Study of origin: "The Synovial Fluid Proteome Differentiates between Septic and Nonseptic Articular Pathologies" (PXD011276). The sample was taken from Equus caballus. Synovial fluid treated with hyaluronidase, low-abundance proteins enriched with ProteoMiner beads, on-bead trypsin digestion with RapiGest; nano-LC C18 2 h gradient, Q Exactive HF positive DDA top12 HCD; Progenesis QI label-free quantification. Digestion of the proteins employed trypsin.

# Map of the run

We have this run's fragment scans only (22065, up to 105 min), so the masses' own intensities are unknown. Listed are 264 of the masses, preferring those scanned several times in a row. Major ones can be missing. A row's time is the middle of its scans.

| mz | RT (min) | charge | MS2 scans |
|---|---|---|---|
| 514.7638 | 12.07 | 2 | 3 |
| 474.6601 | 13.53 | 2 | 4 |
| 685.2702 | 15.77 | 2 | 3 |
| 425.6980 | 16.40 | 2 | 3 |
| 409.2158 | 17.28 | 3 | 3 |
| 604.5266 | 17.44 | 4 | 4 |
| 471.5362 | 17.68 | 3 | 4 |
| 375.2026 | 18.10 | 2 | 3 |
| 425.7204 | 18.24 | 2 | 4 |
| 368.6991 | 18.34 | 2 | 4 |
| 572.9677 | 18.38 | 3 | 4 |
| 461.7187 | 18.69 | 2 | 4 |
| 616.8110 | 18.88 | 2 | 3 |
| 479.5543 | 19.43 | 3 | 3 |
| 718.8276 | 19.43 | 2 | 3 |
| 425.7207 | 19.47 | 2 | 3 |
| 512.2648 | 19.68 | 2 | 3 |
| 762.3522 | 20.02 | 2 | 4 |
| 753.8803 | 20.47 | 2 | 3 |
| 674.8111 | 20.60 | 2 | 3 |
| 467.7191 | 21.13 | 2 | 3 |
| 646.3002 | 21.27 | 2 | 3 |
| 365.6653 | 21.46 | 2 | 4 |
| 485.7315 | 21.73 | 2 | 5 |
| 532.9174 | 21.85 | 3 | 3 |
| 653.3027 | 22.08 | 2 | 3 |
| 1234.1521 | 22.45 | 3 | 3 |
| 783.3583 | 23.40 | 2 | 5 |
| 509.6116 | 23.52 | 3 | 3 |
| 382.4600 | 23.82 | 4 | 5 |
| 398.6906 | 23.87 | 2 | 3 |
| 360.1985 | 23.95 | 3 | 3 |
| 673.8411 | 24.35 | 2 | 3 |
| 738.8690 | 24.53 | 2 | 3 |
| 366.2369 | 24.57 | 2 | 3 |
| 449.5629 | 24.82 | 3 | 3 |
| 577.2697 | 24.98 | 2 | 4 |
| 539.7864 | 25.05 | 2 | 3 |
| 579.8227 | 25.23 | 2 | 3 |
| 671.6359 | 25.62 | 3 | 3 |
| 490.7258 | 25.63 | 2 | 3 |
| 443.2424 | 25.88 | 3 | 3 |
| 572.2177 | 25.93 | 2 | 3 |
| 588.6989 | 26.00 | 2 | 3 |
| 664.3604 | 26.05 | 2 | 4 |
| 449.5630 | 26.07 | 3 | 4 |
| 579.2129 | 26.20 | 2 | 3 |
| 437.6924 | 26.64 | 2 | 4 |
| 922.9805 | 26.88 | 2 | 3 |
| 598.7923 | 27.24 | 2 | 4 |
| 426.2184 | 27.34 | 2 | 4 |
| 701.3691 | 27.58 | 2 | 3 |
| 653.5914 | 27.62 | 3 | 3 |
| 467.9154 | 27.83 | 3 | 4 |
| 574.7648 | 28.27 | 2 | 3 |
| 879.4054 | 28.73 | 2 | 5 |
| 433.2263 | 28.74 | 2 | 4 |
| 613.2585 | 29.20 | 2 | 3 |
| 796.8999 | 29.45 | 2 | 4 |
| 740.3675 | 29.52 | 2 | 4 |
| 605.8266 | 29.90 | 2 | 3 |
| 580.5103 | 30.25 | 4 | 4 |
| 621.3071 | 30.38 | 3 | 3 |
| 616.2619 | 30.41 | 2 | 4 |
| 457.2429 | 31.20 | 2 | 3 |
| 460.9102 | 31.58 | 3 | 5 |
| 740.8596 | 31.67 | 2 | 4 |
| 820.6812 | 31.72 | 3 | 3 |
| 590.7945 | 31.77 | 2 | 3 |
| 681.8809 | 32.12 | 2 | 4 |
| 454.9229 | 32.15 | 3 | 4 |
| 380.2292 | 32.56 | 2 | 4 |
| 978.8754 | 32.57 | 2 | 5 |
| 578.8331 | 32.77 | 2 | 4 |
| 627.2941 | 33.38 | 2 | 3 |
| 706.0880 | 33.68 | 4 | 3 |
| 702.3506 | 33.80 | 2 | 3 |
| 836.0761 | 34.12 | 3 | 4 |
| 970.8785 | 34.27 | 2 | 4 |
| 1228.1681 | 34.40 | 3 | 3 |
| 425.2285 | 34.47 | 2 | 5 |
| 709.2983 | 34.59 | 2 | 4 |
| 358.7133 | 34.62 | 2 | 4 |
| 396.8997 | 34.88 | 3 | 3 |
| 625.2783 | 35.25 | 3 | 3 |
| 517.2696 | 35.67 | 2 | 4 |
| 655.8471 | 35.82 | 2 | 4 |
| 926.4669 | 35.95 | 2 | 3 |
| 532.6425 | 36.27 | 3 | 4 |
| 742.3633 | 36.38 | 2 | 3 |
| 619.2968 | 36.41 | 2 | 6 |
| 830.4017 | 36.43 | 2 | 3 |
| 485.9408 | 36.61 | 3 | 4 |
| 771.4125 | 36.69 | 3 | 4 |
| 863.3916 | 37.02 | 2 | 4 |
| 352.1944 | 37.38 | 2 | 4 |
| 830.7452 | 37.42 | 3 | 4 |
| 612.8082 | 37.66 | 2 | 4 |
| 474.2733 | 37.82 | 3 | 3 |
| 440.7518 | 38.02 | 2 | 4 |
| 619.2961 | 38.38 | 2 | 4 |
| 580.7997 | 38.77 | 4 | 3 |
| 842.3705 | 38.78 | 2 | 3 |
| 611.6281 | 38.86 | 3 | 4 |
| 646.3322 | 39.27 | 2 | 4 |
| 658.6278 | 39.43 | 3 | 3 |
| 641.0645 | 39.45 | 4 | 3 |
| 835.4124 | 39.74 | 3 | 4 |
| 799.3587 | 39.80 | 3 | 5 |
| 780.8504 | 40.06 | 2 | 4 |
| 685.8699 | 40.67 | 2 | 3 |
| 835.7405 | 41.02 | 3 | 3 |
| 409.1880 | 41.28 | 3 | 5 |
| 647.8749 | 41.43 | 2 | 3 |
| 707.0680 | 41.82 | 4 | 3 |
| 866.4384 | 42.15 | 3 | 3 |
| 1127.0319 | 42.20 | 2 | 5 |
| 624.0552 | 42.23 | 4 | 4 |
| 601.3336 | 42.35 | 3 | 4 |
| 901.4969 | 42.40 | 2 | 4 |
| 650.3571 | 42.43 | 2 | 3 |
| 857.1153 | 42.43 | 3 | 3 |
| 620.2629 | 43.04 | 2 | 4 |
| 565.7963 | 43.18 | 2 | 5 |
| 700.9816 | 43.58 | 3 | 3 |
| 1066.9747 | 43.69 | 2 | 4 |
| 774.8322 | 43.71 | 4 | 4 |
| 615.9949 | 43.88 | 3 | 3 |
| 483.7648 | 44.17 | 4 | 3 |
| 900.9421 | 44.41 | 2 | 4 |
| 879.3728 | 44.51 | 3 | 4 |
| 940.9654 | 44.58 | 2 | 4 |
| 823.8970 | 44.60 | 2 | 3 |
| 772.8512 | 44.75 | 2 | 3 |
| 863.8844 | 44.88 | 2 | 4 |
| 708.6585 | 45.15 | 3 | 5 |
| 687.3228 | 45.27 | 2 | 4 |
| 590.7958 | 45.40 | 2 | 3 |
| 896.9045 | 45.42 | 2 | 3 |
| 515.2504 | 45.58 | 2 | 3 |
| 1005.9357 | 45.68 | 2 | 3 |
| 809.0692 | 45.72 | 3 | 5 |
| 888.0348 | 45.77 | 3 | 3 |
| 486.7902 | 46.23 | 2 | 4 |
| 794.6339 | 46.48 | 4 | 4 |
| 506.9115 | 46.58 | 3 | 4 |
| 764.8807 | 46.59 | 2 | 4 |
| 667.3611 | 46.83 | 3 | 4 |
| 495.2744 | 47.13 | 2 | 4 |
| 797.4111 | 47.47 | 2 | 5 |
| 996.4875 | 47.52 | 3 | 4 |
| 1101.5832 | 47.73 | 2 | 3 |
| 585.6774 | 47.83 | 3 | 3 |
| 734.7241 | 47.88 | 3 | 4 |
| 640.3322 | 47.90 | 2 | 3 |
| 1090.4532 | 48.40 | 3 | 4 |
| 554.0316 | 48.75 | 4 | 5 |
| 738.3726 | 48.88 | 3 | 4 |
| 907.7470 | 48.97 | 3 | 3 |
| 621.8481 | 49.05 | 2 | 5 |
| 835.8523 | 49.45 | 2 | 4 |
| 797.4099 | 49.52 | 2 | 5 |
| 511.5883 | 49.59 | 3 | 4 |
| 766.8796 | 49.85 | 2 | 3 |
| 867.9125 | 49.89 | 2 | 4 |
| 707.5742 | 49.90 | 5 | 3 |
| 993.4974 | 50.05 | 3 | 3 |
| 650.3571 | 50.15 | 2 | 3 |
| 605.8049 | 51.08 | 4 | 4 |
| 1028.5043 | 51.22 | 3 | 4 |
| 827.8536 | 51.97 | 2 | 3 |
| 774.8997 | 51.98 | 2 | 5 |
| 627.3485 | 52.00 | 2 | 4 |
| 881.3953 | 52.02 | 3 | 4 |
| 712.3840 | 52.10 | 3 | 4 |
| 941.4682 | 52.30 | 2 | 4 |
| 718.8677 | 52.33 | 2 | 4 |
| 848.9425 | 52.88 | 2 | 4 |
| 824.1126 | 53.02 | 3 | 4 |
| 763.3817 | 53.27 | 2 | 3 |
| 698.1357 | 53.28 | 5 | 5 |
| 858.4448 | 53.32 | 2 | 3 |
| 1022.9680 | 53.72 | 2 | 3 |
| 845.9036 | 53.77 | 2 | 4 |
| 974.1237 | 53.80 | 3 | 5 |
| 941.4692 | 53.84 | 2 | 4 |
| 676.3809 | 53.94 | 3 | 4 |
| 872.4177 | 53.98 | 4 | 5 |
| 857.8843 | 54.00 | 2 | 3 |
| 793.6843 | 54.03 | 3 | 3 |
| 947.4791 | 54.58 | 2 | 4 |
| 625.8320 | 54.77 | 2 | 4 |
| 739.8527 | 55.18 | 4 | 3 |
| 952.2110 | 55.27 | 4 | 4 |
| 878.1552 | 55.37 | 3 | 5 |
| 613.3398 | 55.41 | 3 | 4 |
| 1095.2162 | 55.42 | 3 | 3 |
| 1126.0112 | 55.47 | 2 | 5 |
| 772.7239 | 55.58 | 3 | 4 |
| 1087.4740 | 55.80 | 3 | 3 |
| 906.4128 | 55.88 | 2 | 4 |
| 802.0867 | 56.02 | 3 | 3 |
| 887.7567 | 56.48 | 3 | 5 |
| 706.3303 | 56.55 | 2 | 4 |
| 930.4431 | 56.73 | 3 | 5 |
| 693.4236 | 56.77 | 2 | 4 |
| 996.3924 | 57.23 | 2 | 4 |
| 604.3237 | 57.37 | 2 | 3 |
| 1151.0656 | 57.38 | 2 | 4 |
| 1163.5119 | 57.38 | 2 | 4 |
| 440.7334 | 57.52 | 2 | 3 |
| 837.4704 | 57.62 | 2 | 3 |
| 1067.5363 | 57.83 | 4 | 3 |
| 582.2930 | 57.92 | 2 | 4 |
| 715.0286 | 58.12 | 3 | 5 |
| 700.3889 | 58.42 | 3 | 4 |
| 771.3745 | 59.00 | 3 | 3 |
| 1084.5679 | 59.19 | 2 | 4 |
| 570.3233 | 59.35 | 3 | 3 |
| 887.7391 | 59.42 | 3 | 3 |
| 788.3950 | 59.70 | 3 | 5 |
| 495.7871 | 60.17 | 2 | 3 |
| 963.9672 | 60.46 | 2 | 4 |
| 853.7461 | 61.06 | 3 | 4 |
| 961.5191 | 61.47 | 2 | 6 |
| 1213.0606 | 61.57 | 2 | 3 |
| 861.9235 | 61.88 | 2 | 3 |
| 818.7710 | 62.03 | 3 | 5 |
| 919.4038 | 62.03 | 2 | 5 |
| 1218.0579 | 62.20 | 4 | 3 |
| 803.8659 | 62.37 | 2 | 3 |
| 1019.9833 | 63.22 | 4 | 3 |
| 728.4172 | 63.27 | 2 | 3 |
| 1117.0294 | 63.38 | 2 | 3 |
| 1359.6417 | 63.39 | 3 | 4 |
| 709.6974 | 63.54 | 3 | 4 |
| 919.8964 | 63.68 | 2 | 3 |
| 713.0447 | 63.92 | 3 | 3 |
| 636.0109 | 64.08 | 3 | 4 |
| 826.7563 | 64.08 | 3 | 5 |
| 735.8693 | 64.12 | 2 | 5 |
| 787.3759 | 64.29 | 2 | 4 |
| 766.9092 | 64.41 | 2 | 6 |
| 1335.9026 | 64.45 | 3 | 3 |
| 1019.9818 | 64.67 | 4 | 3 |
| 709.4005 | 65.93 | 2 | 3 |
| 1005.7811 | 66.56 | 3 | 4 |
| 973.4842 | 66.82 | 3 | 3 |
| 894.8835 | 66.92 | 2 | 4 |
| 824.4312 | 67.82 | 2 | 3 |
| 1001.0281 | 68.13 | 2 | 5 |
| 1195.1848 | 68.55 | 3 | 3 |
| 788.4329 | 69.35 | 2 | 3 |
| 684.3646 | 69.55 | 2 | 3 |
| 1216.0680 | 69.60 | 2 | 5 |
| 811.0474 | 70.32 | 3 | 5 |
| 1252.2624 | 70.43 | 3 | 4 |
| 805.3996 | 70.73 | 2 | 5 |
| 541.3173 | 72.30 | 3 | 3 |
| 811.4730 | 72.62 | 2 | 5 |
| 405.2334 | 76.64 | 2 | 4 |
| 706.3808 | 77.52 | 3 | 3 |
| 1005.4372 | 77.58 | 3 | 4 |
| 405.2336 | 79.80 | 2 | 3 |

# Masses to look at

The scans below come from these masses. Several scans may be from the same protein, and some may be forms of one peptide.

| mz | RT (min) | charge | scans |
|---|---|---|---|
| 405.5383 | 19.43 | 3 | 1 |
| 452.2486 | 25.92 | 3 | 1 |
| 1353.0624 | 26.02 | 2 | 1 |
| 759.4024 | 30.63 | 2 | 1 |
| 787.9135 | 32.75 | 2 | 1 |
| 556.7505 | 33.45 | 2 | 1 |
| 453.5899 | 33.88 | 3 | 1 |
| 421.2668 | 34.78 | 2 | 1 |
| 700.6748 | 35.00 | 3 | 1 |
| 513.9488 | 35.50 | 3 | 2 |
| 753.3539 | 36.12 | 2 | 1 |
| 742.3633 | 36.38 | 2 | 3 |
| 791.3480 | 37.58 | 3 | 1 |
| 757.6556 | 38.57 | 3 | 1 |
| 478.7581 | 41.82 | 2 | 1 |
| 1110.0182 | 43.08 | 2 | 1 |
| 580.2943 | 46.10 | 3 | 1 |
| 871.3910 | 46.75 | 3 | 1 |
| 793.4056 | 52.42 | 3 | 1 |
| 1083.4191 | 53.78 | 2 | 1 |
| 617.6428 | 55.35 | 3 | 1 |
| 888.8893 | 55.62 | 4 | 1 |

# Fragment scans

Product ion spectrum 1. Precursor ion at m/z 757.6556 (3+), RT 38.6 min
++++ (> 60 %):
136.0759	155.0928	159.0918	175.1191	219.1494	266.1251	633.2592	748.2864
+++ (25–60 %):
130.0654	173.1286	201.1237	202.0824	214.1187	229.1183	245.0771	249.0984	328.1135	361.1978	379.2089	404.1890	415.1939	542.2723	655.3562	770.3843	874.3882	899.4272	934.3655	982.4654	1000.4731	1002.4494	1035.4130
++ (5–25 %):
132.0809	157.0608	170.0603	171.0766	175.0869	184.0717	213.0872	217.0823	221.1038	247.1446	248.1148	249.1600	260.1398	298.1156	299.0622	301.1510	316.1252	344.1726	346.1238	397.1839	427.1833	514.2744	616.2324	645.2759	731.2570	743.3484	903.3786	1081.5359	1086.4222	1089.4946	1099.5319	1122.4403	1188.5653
Candidate peptides:
* VFTSHNGMQFSTWDNDNDR, probability 99%
Protein: Fibrinogen gamma chain (FGG, F6W2Y1)
Ions assigned:
* 175.1191 = y1
* 404.1890 = y3
* 633.2592 = y5
* 748.2864 = y6
* 934.3655 = y7
* 1035.4130 = y8
* 1122.4403 = y9
* 247.1446 = b2
* 743.3484 = b7
* 874.3882 = b8
* 1002.4494 = b9
* 616.2324 = y5-NH3
* 731.2570 = y6-NH3
* 219.1494 = a2
* 159.0918 = Imm-W

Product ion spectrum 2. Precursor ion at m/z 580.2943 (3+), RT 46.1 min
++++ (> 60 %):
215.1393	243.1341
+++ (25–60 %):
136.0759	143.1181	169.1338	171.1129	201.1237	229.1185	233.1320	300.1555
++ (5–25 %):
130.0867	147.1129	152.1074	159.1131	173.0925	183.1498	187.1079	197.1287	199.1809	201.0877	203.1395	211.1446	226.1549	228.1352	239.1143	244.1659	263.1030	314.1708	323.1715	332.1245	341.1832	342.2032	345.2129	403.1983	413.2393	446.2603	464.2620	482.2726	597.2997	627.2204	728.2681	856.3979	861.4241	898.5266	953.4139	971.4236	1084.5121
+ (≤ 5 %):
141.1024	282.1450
Candidate peptides:
* LEAVELIDC[Carbamidomethyl]VDHTPK, probability 99%
Protein: Glutathione S-transferase omega (GSTO1, A0A5F5PNA8)
Ions assigned:
* 147.1129 = y1
* 244.1659 = y2
* 345.2129 = y3
* 482.2726 = y4
* 597.2997 = y5
* 856.3979 = y7
* 971.4236 = y8
* 1084.5121 = y9
* 243.1341 = b2
* 314.1708 = b3
* 413.2393 = b4
* 130.0867 = y1-NH3
* 226.1549 = y2-H2O
* 464.2620 = y4-H2O
* 953.4139 = y8-H2O
* 215.1393 = a2
* 282.1450 = int(EAV-H2O)
* 300.1555 = int(EAV)
* 342.2032 = int(VEL)

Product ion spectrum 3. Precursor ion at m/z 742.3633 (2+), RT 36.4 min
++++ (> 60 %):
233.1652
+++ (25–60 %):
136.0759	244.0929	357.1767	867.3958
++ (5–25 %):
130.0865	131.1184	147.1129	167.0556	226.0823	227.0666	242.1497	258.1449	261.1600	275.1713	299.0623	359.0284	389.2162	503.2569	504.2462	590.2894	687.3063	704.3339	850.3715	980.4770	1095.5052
Candidate peptides:
* FLQDIYNSNNQK, probability 99%
Protein: Fibrinogen gamma chain (FGG, F6W2Y1)
Ions assigned:
* 147.1129 = y1
* 275.1713 = y2
* 503.2569 = y4
* 590.2894 = y5
* 704.3339 = y6
* 867.3958 = y7
* 980.4770 = y8
* 261.1600 = b2
* 389.2162 = b3
* 504.2462 = b4
* 1095.5052 = b9
* 130.0865 = y1-NH3
* 258.1449 = y2-NH3
* 687.3063 = y6-NH3
* 850.3715 = y7-NH3
* 233.1652 = a2
* 242.1497 = int(LQ)
* 244.0929 = int(QD)
* 357.1767 = int(LQD)
* 136.0759 = Imm-Y

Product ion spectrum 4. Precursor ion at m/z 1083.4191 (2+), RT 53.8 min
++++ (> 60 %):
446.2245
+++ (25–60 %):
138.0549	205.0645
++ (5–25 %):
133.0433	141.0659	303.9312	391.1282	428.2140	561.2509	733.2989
Candidate peptides:
* M[Oxidation]GGEAGDAFDGFDFGDDPSDK, probability 90%
Protein: Fibrinogen gamma chain (FGG, F6W2Y1)
Ions assigned:
* 446.2245 = y4
* 561.2509 = y5
* 733.2989 = y7
* 205.0645 = b2
* 391.1282 = b4
* 428.2140 = y4-H2O
* 141.0659 = b2-CH4SO

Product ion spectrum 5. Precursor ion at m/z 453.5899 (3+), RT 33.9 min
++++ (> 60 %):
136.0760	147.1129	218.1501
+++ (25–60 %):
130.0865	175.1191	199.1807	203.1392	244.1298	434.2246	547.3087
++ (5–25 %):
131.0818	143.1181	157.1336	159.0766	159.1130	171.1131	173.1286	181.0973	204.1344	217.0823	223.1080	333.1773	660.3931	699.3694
Candidate peptides:
* KDPTVSALITDAK, probability 99%
Protein: Glutathione S-transferase omega (GSTO1, A0A5F5PNA8)
Ions assigned:
* 147.1129 = y1
* 218.1501 = y2
* 333.1773 = y3
* 434.2246 = y4
* 547.3087 = y5
* 660.3931 = y6
* 244.1298 = b2
* 699.3694 = b7
* 130.0865 = y1-NH3
* 131.0818 = int(SA-CO)
* 159.0766 = int(SA)
* 217.0823 = int(TD)

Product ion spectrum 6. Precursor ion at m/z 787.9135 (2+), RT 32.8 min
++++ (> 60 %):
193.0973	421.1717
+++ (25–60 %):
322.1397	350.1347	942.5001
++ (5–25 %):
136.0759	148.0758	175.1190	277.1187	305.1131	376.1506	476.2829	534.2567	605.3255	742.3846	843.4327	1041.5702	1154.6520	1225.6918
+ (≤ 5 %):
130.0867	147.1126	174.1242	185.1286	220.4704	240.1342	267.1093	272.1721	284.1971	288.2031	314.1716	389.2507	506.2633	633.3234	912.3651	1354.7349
Candidate peptides:
* [Carbamidomethyl]-YEALVVTHESTIR, probability 85%
* something else, probability 15%
Protein: Fibrinogen gamma chain (FGG, F6W2Y1)
Ions assigned:
* 175.1190 = y1
* 288.2031 = y2
* 389.2507 = y3
* 476.2829 = y4
* 605.3255 = y5
* 742.3846 = y6
* 843.4327 = y7
* 942.5001 = y8
* 1041.5702 = y9
* 1154.6520 = y10
* 1225.6918 = y11
* 1354.7349 = y12
* 350.1347 = b2
* 421.1717 = b3
* 534.2567 = b4
* 633.3234 = b5
* 193.0973 = a1
* 322.1397 = a2
* 506.2633 = a4
* 185.1286 = int(AL)
* 267.1093 = int(HE)
* 284.1971 = int(ALV)
* 314.1716 = int(EAL)
* 136.0759 = Imm-Y

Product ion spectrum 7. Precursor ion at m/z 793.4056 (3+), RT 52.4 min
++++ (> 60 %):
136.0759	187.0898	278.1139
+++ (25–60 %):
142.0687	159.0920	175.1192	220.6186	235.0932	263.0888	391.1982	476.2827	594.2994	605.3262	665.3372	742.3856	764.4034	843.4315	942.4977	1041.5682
Compared with scan 6, this peptide measures about 803.38 Da heavier. Recurring here: scan 6's y1, y4, y5, y6, y7, y8 and y9.
Candidate peptides:
* MMEEIVKYEALVVTHESTIR, probability 90%
Protein: Fibrinogen gamma chain (FGG, F6W2Y1)
Ions assigned:
* 175.1192 = y1
* 476.2827 = y4
* 605.3262 = y5
* 742.3856 = y6
* 843.4315 = y7
* 942.4977 = y8
* 1041.5682 = y9
* 263.0888 = b2
* 235.0932 = a2
* 136.0759 = Imm-Y

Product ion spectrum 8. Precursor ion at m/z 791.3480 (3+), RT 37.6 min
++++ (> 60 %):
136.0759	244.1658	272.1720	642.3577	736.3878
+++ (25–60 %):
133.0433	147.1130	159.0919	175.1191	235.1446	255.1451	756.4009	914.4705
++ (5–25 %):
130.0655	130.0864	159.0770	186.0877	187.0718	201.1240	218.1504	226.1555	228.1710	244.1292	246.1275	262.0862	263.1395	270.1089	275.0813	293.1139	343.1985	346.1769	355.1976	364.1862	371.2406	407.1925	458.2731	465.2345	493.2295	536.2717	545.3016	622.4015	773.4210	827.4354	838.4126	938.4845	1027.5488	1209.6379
Candidate peptides:
* VYC[Carbamidomethyl]NMETGETC[Carbamidomethyl]ISANPSSVPR, probability 99%
Protein: Collagen type V alpha 2 chain (COL5A2, A0A9L0RVK7)
Ions assigned:
* 175.1191 = y1
* 272.1720 = y2
* 371.2406 = y3
* 458.2731 = y4
* 545.3016 = y5
* 642.3577 = y6
* 756.4009 = y7
* 827.4354 = y8
* 914.4705 = y9
* 1027.5488 = y10
* 263.1395 = b2
* 255.1451 = y2-NH3
* 235.1446 = a2
* 159.0770 = int(TG)
* 186.0877 = int(AN)
* 187.0718 = int(GE)
* 201.1240 = int(IS)
* 262.0862 = int(TC[Carbamidomethyl])
* 275.0813 = int(C[Carbamidomethyl]N)
* 133.0433 = Imm-C(cam)
* 136.0759 = Imm-Y

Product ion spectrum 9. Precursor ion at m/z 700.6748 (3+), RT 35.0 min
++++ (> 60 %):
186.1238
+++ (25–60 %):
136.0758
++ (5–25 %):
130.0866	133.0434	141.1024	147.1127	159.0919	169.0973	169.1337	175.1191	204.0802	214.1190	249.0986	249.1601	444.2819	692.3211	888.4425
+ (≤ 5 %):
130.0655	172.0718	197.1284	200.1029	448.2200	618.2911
Candidate peptides: no confident match

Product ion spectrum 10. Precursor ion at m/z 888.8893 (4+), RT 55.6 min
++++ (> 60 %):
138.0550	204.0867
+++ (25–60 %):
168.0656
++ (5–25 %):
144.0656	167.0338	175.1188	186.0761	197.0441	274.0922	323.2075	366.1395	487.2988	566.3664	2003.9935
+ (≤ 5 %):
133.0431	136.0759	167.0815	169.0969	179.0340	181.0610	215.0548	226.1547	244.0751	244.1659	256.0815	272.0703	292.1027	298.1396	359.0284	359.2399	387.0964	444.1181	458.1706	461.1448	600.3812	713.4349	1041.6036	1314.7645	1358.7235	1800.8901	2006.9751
Candidate peptides: unidentified

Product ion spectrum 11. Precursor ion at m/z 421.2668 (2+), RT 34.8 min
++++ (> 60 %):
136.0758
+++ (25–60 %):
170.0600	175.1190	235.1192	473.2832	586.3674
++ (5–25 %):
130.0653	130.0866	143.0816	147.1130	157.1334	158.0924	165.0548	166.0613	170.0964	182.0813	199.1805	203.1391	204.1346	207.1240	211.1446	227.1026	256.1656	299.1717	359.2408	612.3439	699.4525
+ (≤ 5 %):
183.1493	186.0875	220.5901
Candidate peptides:
* AALLNAIR, probability 85%
* something else, probability 15%
Protein: Inhibin beta A chain (INHBA, P55102)
Ions assigned:
* 175.1190 = y1
* 359.2408 = y3
* 473.2832 = y4
* 586.3674 = y5
* 699.4525 = y6
* 143.0816 = b2
* 256.1656 = b3
* 158.0924 = y1-NH3
* 299.1717 = int(LNA)

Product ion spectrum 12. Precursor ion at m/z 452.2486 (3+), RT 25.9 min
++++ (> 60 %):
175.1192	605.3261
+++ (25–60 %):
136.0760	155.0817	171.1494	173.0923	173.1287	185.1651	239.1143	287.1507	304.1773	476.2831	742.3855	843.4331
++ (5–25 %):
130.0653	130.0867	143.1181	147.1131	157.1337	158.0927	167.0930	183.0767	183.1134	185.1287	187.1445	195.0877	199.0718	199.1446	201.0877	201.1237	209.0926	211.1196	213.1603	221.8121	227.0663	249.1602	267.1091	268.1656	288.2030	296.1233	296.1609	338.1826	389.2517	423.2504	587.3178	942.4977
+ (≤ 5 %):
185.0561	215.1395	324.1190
Compared with scan 6, this peptide measures about 220.09 Da lighter. Shared peaks include that scan's y1, y2, y3, y4, y5, y6, y7 and y8. Shifted by that mass: scan 6's b3 to 201.0877 (b2 here).
Candidate peptides:
* EALVVTHESTIR, probability 99%
Protein: Fibrinogen gamma chain (FGG, F6W2Y1)
Ions assigned:
* 175.1192 = y1
* 288.2030 = y2
* 389.2517 = y3
* 476.2831 = y4
* 605.3261 = y5
* 742.3855 = y6
* 843.4331 = y7
* 942.4977 = y8
* 201.0877 = b2
* 158.0927 = y1-NH3
* 587.3178 = y5-H2O
* 183.0767 = b2-H2O
* 296.1609 = b3-H2O
* 173.0923 = a2
* 157.1337 = int(AL-CO)
* 171.1494 = int(VV-CO)
* 173.1287 = int(VT-CO)
* 183.1134 = int(VT-H2O)
* 185.1287 = int(AL)
* 185.1651 = int(LV-CO)
* 187.1445 = int(TI-CO)
* 199.1446 = int(VV)
* 201.1237 = int(VT)
* 211.1196 = int(TH-CO)
* 213.1603 = int(LV)
* 215.1395 = int(TI)
* 239.1143 = int(TH)
* 267.1091 = int(HE)
* 338.1826 = int(VTH)

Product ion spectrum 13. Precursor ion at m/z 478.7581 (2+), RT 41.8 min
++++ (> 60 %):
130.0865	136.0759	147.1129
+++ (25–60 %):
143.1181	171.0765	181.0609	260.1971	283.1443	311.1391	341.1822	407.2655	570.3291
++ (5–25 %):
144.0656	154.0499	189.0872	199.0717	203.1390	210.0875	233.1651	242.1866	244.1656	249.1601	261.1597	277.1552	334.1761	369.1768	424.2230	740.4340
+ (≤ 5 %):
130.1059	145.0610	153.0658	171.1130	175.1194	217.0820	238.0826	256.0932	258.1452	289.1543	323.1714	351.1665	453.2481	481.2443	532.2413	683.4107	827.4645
Candidate peptides:
* ESGLYFIK, probability 99%
Protein: Fibrinogen gamma chain (FGG, F6W2Y1)
Ions assigned:
* 147.1129 = y1
* 260.1971 = y2
* 407.2655 = y3
* 570.3291 = y4
* 683.4107 = y5
* 740.4340 = y6
* 827.4645 = y7
* 217.0820 = b2
* 130.0865 = y1-NH3
* 242.1866 = y2-H2O
* 277.1552 = y4-NH3^2
* 199.0717 = b2-H2O
* 256.0932 = b3-H2O
* 369.1768 = b4-H2O
* 532.2413 = b5-H2O
* 189.0872 = a2
* 143.1181 = int(GL-CO)
* 145.0610 = int(SG)
* 171.1130 = int(GL)
* 233.1651 = int(FI-CO)
* 258.1452 = int(SGL)
* 261.1597 = int(FI)
* 283.1443 = int(YF-CO)
* 311.1391 = int(YF)
* 334.1761 = int(GLY)
* 424.2230 = int(LYF)
* 481.2443 = int(GLYF)
* 136.0759 = Imm-Y

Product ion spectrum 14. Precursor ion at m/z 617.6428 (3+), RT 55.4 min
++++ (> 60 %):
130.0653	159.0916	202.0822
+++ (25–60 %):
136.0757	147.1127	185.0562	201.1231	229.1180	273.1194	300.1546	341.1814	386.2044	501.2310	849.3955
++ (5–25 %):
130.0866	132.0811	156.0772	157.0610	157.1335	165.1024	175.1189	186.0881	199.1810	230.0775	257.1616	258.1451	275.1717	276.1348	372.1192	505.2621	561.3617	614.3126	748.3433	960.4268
Candidate peptides:
* SNALDIIFQTDQTEQK, probability 99%
Protein: Complement C1s subcomponent (C1S, A0A9L0SXE9)
Ions assigned:
* 147.1127 = y1
* 275.1717 = y2
* 505.2621 = y4
* 748.3433 = y6
* 849.3955 = y7
* 202.0822 = b2
* 273.1194 = b3
* 386.2044 = b4
* 501.2310 = b5
* 614.3126 = b6
* 130.0866 = y1-NH3
* 257.1616 = y2-H2O
* 258.1451 = y2-NH3
* 960.4268 = y8-NH3
* 185.0562 = b2-NH3
* 186.0881 = int(NA)
* 201.1231 = int(LD-CO)
* 229.1180 = int(LD)
* 276.1348 = int(FQ)
* 300.1546 = int(ALD)

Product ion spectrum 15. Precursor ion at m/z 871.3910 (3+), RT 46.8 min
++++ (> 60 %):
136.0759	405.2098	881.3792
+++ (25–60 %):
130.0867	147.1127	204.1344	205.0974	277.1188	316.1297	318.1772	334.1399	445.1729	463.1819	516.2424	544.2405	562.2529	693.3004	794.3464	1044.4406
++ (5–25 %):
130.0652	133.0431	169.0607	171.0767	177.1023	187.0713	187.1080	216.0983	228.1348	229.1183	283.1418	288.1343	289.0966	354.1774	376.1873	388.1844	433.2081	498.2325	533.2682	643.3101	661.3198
Candidate peptides:
* EGFEVVQGSVSSTNFYSTC[Carbamidomethyl]QSNGK, probability 99%
Protein: Complement C1s subcomponent (C1S, A0A9L0SXE9)
Ions assigned:
* 147.1127 = y1
* 204.1344 = y2
* 318.1772 = y3
* 405.2098 = y4
* 533.2682 = y5
* 693.3004 = y6
* 794.3464 = y7
* 881.3792 = y8
* 1044.4406 = y9
* 187.0713 = b2
* 334.1399 = b3
* 463.1819 = b4
* 562.2529 = b5
* 661.3198 = b6
* 130.0867 = y1-NH3
* 187.1080 = y2-NH3
* 388.1844 = y4-NH3
* 516.2424 = y5-NH3
* 169.0607 = b2-H2O
* 316.1297 = b3-H2O
* 445.1729 = b4-H2O
* 544.2405 = b5-H2O
* 643.3101 = b6-H2O
* 177.1023 = int(GF-CO)
* 205.0974 = int(GF)
* 216.0983 = int(TN)
* 228.1348 = int(VQ)
* 229.1183 = int(EV)
* 277.1188 = int(FE)
* 289.0966 = int(C[Carbamidomethyl]Q)
* 376.1873 = int(FEV)
* 433.2081 = int(GFEV)
* 133.0431 = Imm-C(cam)
* 136.0759 = Imm-Y

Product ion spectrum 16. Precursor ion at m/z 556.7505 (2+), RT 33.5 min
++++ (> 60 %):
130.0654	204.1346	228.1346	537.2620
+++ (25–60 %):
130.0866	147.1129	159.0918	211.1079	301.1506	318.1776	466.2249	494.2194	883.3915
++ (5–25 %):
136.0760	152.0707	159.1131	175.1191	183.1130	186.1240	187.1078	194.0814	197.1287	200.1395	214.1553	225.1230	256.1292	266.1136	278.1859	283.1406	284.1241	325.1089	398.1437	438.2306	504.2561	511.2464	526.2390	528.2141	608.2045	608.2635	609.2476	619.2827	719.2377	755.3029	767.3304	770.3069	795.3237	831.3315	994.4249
Candidate peptides:
* VQLEDWNGK and an aluminium ion in place of three protons (+23.958 Da), position not fixed by the fragments, probability 90%
Protein: Fibrinogen gamma chain (FGG, F6W2Y1)
Ions assigned:
* 147.1129 = y1
* 204.1346 = y2
* 318.1776 = y3
* 504.2561 = y4
* 619.2827 = y5
* 228.1346 = b2
* 494.2194 = b4
* 609.2476 = b5
* 795.3237 = b6
* 130.0866 = y1-NH3
* 186.1240 = y2-H2O
* 187.1078 = y2-NH3
* 301.1506 = y3-NH3
* 211.1079 = b2-NH3
* 200.1395 = a2
* 466.2249 = a4
* 767.3304 = a6
* 159.0918 = Imm-W

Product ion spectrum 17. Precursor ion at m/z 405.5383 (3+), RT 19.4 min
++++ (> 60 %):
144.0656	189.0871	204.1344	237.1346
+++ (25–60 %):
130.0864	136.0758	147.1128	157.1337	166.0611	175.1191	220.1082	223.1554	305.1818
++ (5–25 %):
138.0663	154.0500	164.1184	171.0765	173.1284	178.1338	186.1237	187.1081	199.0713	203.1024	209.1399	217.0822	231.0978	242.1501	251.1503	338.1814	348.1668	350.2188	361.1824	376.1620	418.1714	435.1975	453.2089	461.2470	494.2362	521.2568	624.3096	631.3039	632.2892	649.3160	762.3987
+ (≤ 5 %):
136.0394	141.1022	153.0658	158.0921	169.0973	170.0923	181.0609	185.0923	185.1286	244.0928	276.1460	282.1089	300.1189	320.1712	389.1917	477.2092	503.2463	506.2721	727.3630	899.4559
Candidate peptides:
* DTVHIQDTTGK, probability 99%
Protein: Fibrinogen gamma chain (FGG, F6W2Y1)
Ions assigned:
* 147.1128 = y1
* 204.1344 = y2
* 305.1818 = y3
* 521.2568 = y5
* 649.3160 = y6
* 762.3987 = y7
* 899.4559 = y8
* 217.0822 = b2
* 453.2089 = b4
* 130.0864 = y1-NH3
* 186.1237 = y2-H2O
* 187.1081 = y2-NH3
* 503.2463 = y5-H2O
* 631.3039 = y6-H2O
* 632.2892 = y6-NH3
* 199.0713 = b2-H2O
* 435.1975 = b4-H2O
* 189.0871 = a2
* 320.1712 = int(TVH-H2O)
* 338.1814 = int(TVH)
* 350.2188 = int(VHI)
* 494.2362 = int(HIQD)

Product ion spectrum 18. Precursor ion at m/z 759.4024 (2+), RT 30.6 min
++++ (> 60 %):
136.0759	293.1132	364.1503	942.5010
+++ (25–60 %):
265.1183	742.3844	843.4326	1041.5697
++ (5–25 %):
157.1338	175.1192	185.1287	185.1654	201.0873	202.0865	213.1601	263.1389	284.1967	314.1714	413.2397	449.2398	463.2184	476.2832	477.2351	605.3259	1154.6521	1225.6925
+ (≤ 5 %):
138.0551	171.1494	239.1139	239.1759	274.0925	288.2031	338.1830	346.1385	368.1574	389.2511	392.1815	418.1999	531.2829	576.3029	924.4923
Against scan 6, the neutral mass is about 57.02 Da lighter. Shared peaks include scan 6's y4, y5, y6, y7, y8, y9, y10 and y11. Moved by the same mass: that scan's b2 to 293.1132, b3 to 364.1503, b4 to 477.2351, b5 to 576.3029.
Candidate peptides:
* YEALVVTHESTIR, probability 99%
Protein: Fibrinogen gamma chain (FGG, F6W2Y1)
Ions assigned:
* 175.1192 = y1
* 288.2031 = y2
* 389.2511 = y3
* 476.2832 = y4
* 605.3259 = y5
* 742.3844 = y6
* 843.4326 = y7
* 942.5010 = y8
* 1041.5697 = y9
* 1154.6521 = y10
* 1225.6925 = y11
* 293.1132 = b2
* 364.1503 = b3
* 477.2351 = b4
* 576.3029 = b5
* 924.4923 = y8-H2O
* 346.1385 = b3-H2O
* 265.1183 = a2
* 449.2398 = a4
* 157.1338 = int(AL-CO)
* 185.1287 = int(AL)
* 185.1654 = int(LV-CO)
* 201.0873 = int(EA)
* 213.1601 = int(LV)
* 239.1139 = int(TH)
* 284.1967 = int(ALV)
* 314.1714 = int(EAL)
* 338.1830 = int(VTH)
* 368.1574 = int(THE)
* 413.2397 = int(EALV)
* 136.0759 = Imm-Y

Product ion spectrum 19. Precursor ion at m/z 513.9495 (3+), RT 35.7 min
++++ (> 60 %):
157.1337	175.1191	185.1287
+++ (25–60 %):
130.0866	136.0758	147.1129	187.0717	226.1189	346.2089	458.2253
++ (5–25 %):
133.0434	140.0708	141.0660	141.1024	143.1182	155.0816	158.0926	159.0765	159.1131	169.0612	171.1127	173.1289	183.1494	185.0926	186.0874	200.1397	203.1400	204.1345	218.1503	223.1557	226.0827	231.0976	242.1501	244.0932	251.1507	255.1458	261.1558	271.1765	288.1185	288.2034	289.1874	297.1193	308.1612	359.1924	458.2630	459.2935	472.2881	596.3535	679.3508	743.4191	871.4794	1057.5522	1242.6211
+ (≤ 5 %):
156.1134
Candidate peptides:
* IAIGEGQQFHLGAAK, probability 99%
Protein: Fibrinogen gamma chain (FGG, F6W2Y1)
Ions assigned:
* 147.1129 = y1
* 218.1503 = y2
* 289.1874 = y3
* 346.2089 = y4
* 459.2935 = y5
* 596.3535 = y6
* 743.4191 = y7
* 871.4794 = y8
* 1242.6211 = y12
* 185.1287 = b2
* 130.0866 = y1-NH3
* 200.1397 = y2-H2O
* 271.1765 = y3-H2O
* 157.1337 = a2
* 226.0827 = int(GEG-H2O)
* 242.1501 = int(AIG)
* 244.0932 = int(GEG)

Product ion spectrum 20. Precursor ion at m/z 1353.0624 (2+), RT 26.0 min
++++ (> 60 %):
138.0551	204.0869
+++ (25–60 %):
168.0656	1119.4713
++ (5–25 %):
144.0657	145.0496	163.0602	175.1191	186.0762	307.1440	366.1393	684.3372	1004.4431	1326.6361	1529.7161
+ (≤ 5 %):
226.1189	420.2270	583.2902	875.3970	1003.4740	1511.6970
Candidate peptides:
* EASQN[Glycan:HexNAc2Hex6]ITYIC[Carbamidomethyl]K, probability 90%
Protein: Collagen type V alpha 2 chain (COL5A2, A0A9L0RVK7)
Ions assigned:
* 307.1440 = y2
* 420.2270 = y3
* 583.2902 = y4
* 684.3372 = y5
* 1003.4740 = b9-NH3
* 138.0551 = HexNAc fragment
* 144.0657 = HexNAc fragment
* 168.0656 = HexNAc-2H2O
* 186.0762 = HexNAc-H2O
* 204.0869 = HexNAc
* 366.1393 = HexHexNAc
* 1326.6361 = Y0
* 1529.7161 = Y1

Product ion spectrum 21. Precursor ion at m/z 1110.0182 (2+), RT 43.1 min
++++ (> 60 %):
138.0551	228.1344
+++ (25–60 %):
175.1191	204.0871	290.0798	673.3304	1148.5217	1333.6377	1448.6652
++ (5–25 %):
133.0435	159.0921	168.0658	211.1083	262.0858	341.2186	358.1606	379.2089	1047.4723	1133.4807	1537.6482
Candidate peptides:
* VQLEDWN[Deamidated]GKTSTADYSTFR, probability 90%
Protein: Fibrinogen gamma chain (FGG, F6W2Y1)
Ions assigned:
* 175.1191 = y1
* 673.3304 = y5
* 1047.4723 = y9
* 1148.5217 = y10
* 1333.6377 = y12
* 1448.6652 = y13
* 228.1344 = b2
* 341.2186 = b3
* 211.1083 = b2-NH3
* 358.1606 = int(LED)
* 159.0921 = Imm-W

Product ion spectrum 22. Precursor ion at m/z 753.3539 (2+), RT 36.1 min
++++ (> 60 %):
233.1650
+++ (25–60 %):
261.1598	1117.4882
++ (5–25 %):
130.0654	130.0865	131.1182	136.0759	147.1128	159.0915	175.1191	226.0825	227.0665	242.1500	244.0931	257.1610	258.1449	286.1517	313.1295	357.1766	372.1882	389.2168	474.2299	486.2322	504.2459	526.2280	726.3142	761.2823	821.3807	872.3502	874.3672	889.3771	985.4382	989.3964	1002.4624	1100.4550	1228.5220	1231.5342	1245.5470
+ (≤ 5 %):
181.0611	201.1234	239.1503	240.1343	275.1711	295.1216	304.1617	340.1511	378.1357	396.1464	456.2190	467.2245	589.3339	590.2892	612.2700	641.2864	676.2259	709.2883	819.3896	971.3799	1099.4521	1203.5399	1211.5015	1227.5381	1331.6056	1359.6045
Candidate peptides: unknown

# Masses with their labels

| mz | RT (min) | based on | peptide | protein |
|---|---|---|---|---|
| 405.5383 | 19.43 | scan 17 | DTVHIQDTTGK | FGG |
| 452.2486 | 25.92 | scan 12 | EALVVTHESTIR | FGG |
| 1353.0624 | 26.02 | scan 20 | EASQN[Glycan:HexNAc2Hex6]ITYIC[Carbamidomethyl]K | COL5A2 |
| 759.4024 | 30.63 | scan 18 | YEALVVTHESTIR | FGG |
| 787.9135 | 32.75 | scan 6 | [Carbamidomethyl]-YEALVVTHESTIR | FGG |
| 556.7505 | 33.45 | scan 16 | VQLEDWNGK plus an aluminium ion in place of three protons (+23.958 Da), site not determined | FGG |
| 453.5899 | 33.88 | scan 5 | KDPTVSALITDAK | GSTO1 |
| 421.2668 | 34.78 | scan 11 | AALLNAIR | INHBA |
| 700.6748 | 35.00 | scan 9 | unassigned | - |
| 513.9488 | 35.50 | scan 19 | IAIGEGQQFHLGAAK | FGG |
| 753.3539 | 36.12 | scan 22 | unassigned | - |
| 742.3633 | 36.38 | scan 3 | FLQDIYNSNNQK | FGG |
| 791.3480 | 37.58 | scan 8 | VYC[Carbamidomethyl]NMETGETC[Carbamidomethyl]ISANPSSVPR | COL5A2 |
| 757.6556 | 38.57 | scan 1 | VFTSHNGMQFSTWDNDNDR | FGG |
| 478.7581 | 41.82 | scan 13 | ESGLYFIK | FGG |
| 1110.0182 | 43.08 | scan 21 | VQLEDWN[Deamidated]GKTSTADYSTFR | FGG |
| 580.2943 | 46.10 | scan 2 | LEAVELIDC[Carbamidomethyl]VDHTPK | GSTO1 |
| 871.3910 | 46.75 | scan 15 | EGFEVVQGSVSSTNFYSTC[Carbamidomethyl]QSNGK | C1S |
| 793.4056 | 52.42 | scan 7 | MMEEIVKYEALVVTHESTIR | FGG |
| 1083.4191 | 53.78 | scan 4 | M[Oxidation]GGEAGDAFDGFDFGDDPSDK | FGG |
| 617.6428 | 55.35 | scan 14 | SNALDIIFQTDQTEQK | C1S |
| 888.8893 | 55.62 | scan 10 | unassigned | - |

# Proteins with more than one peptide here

- Scans 1, 3, 4, 6, 7, 12, 13, 16, 17, 18, 19 and 21: 11 peptides of Fibrinogen gamma chain (FGG, F6W2Y1). These scans cover residues 115-146, 167-177, 196-203, 281-299, 315-354 and 425-439 of its 444 residues.
- Scans 2 and 5: 2 peptides of Glutathione S-transferase omega (GSTO1, A0A5F5PNA8). These scans cover residues 219-233 and 243-255 of its 276 residues.
- Scans 8 and 20: 2 peptides of Collagen type V alpha 2 chain (COL5A2, A0A9L0RVK7). These scans cover residues 1321-1341 and 1391-1401 of its 1494 residues.
- Scans 14 and 15: 2 peptides of Complement C1s subcomponent (C1S, A0A9L0SXE9). These scans cover residues 286-301 and 344-367 of its 710 residues.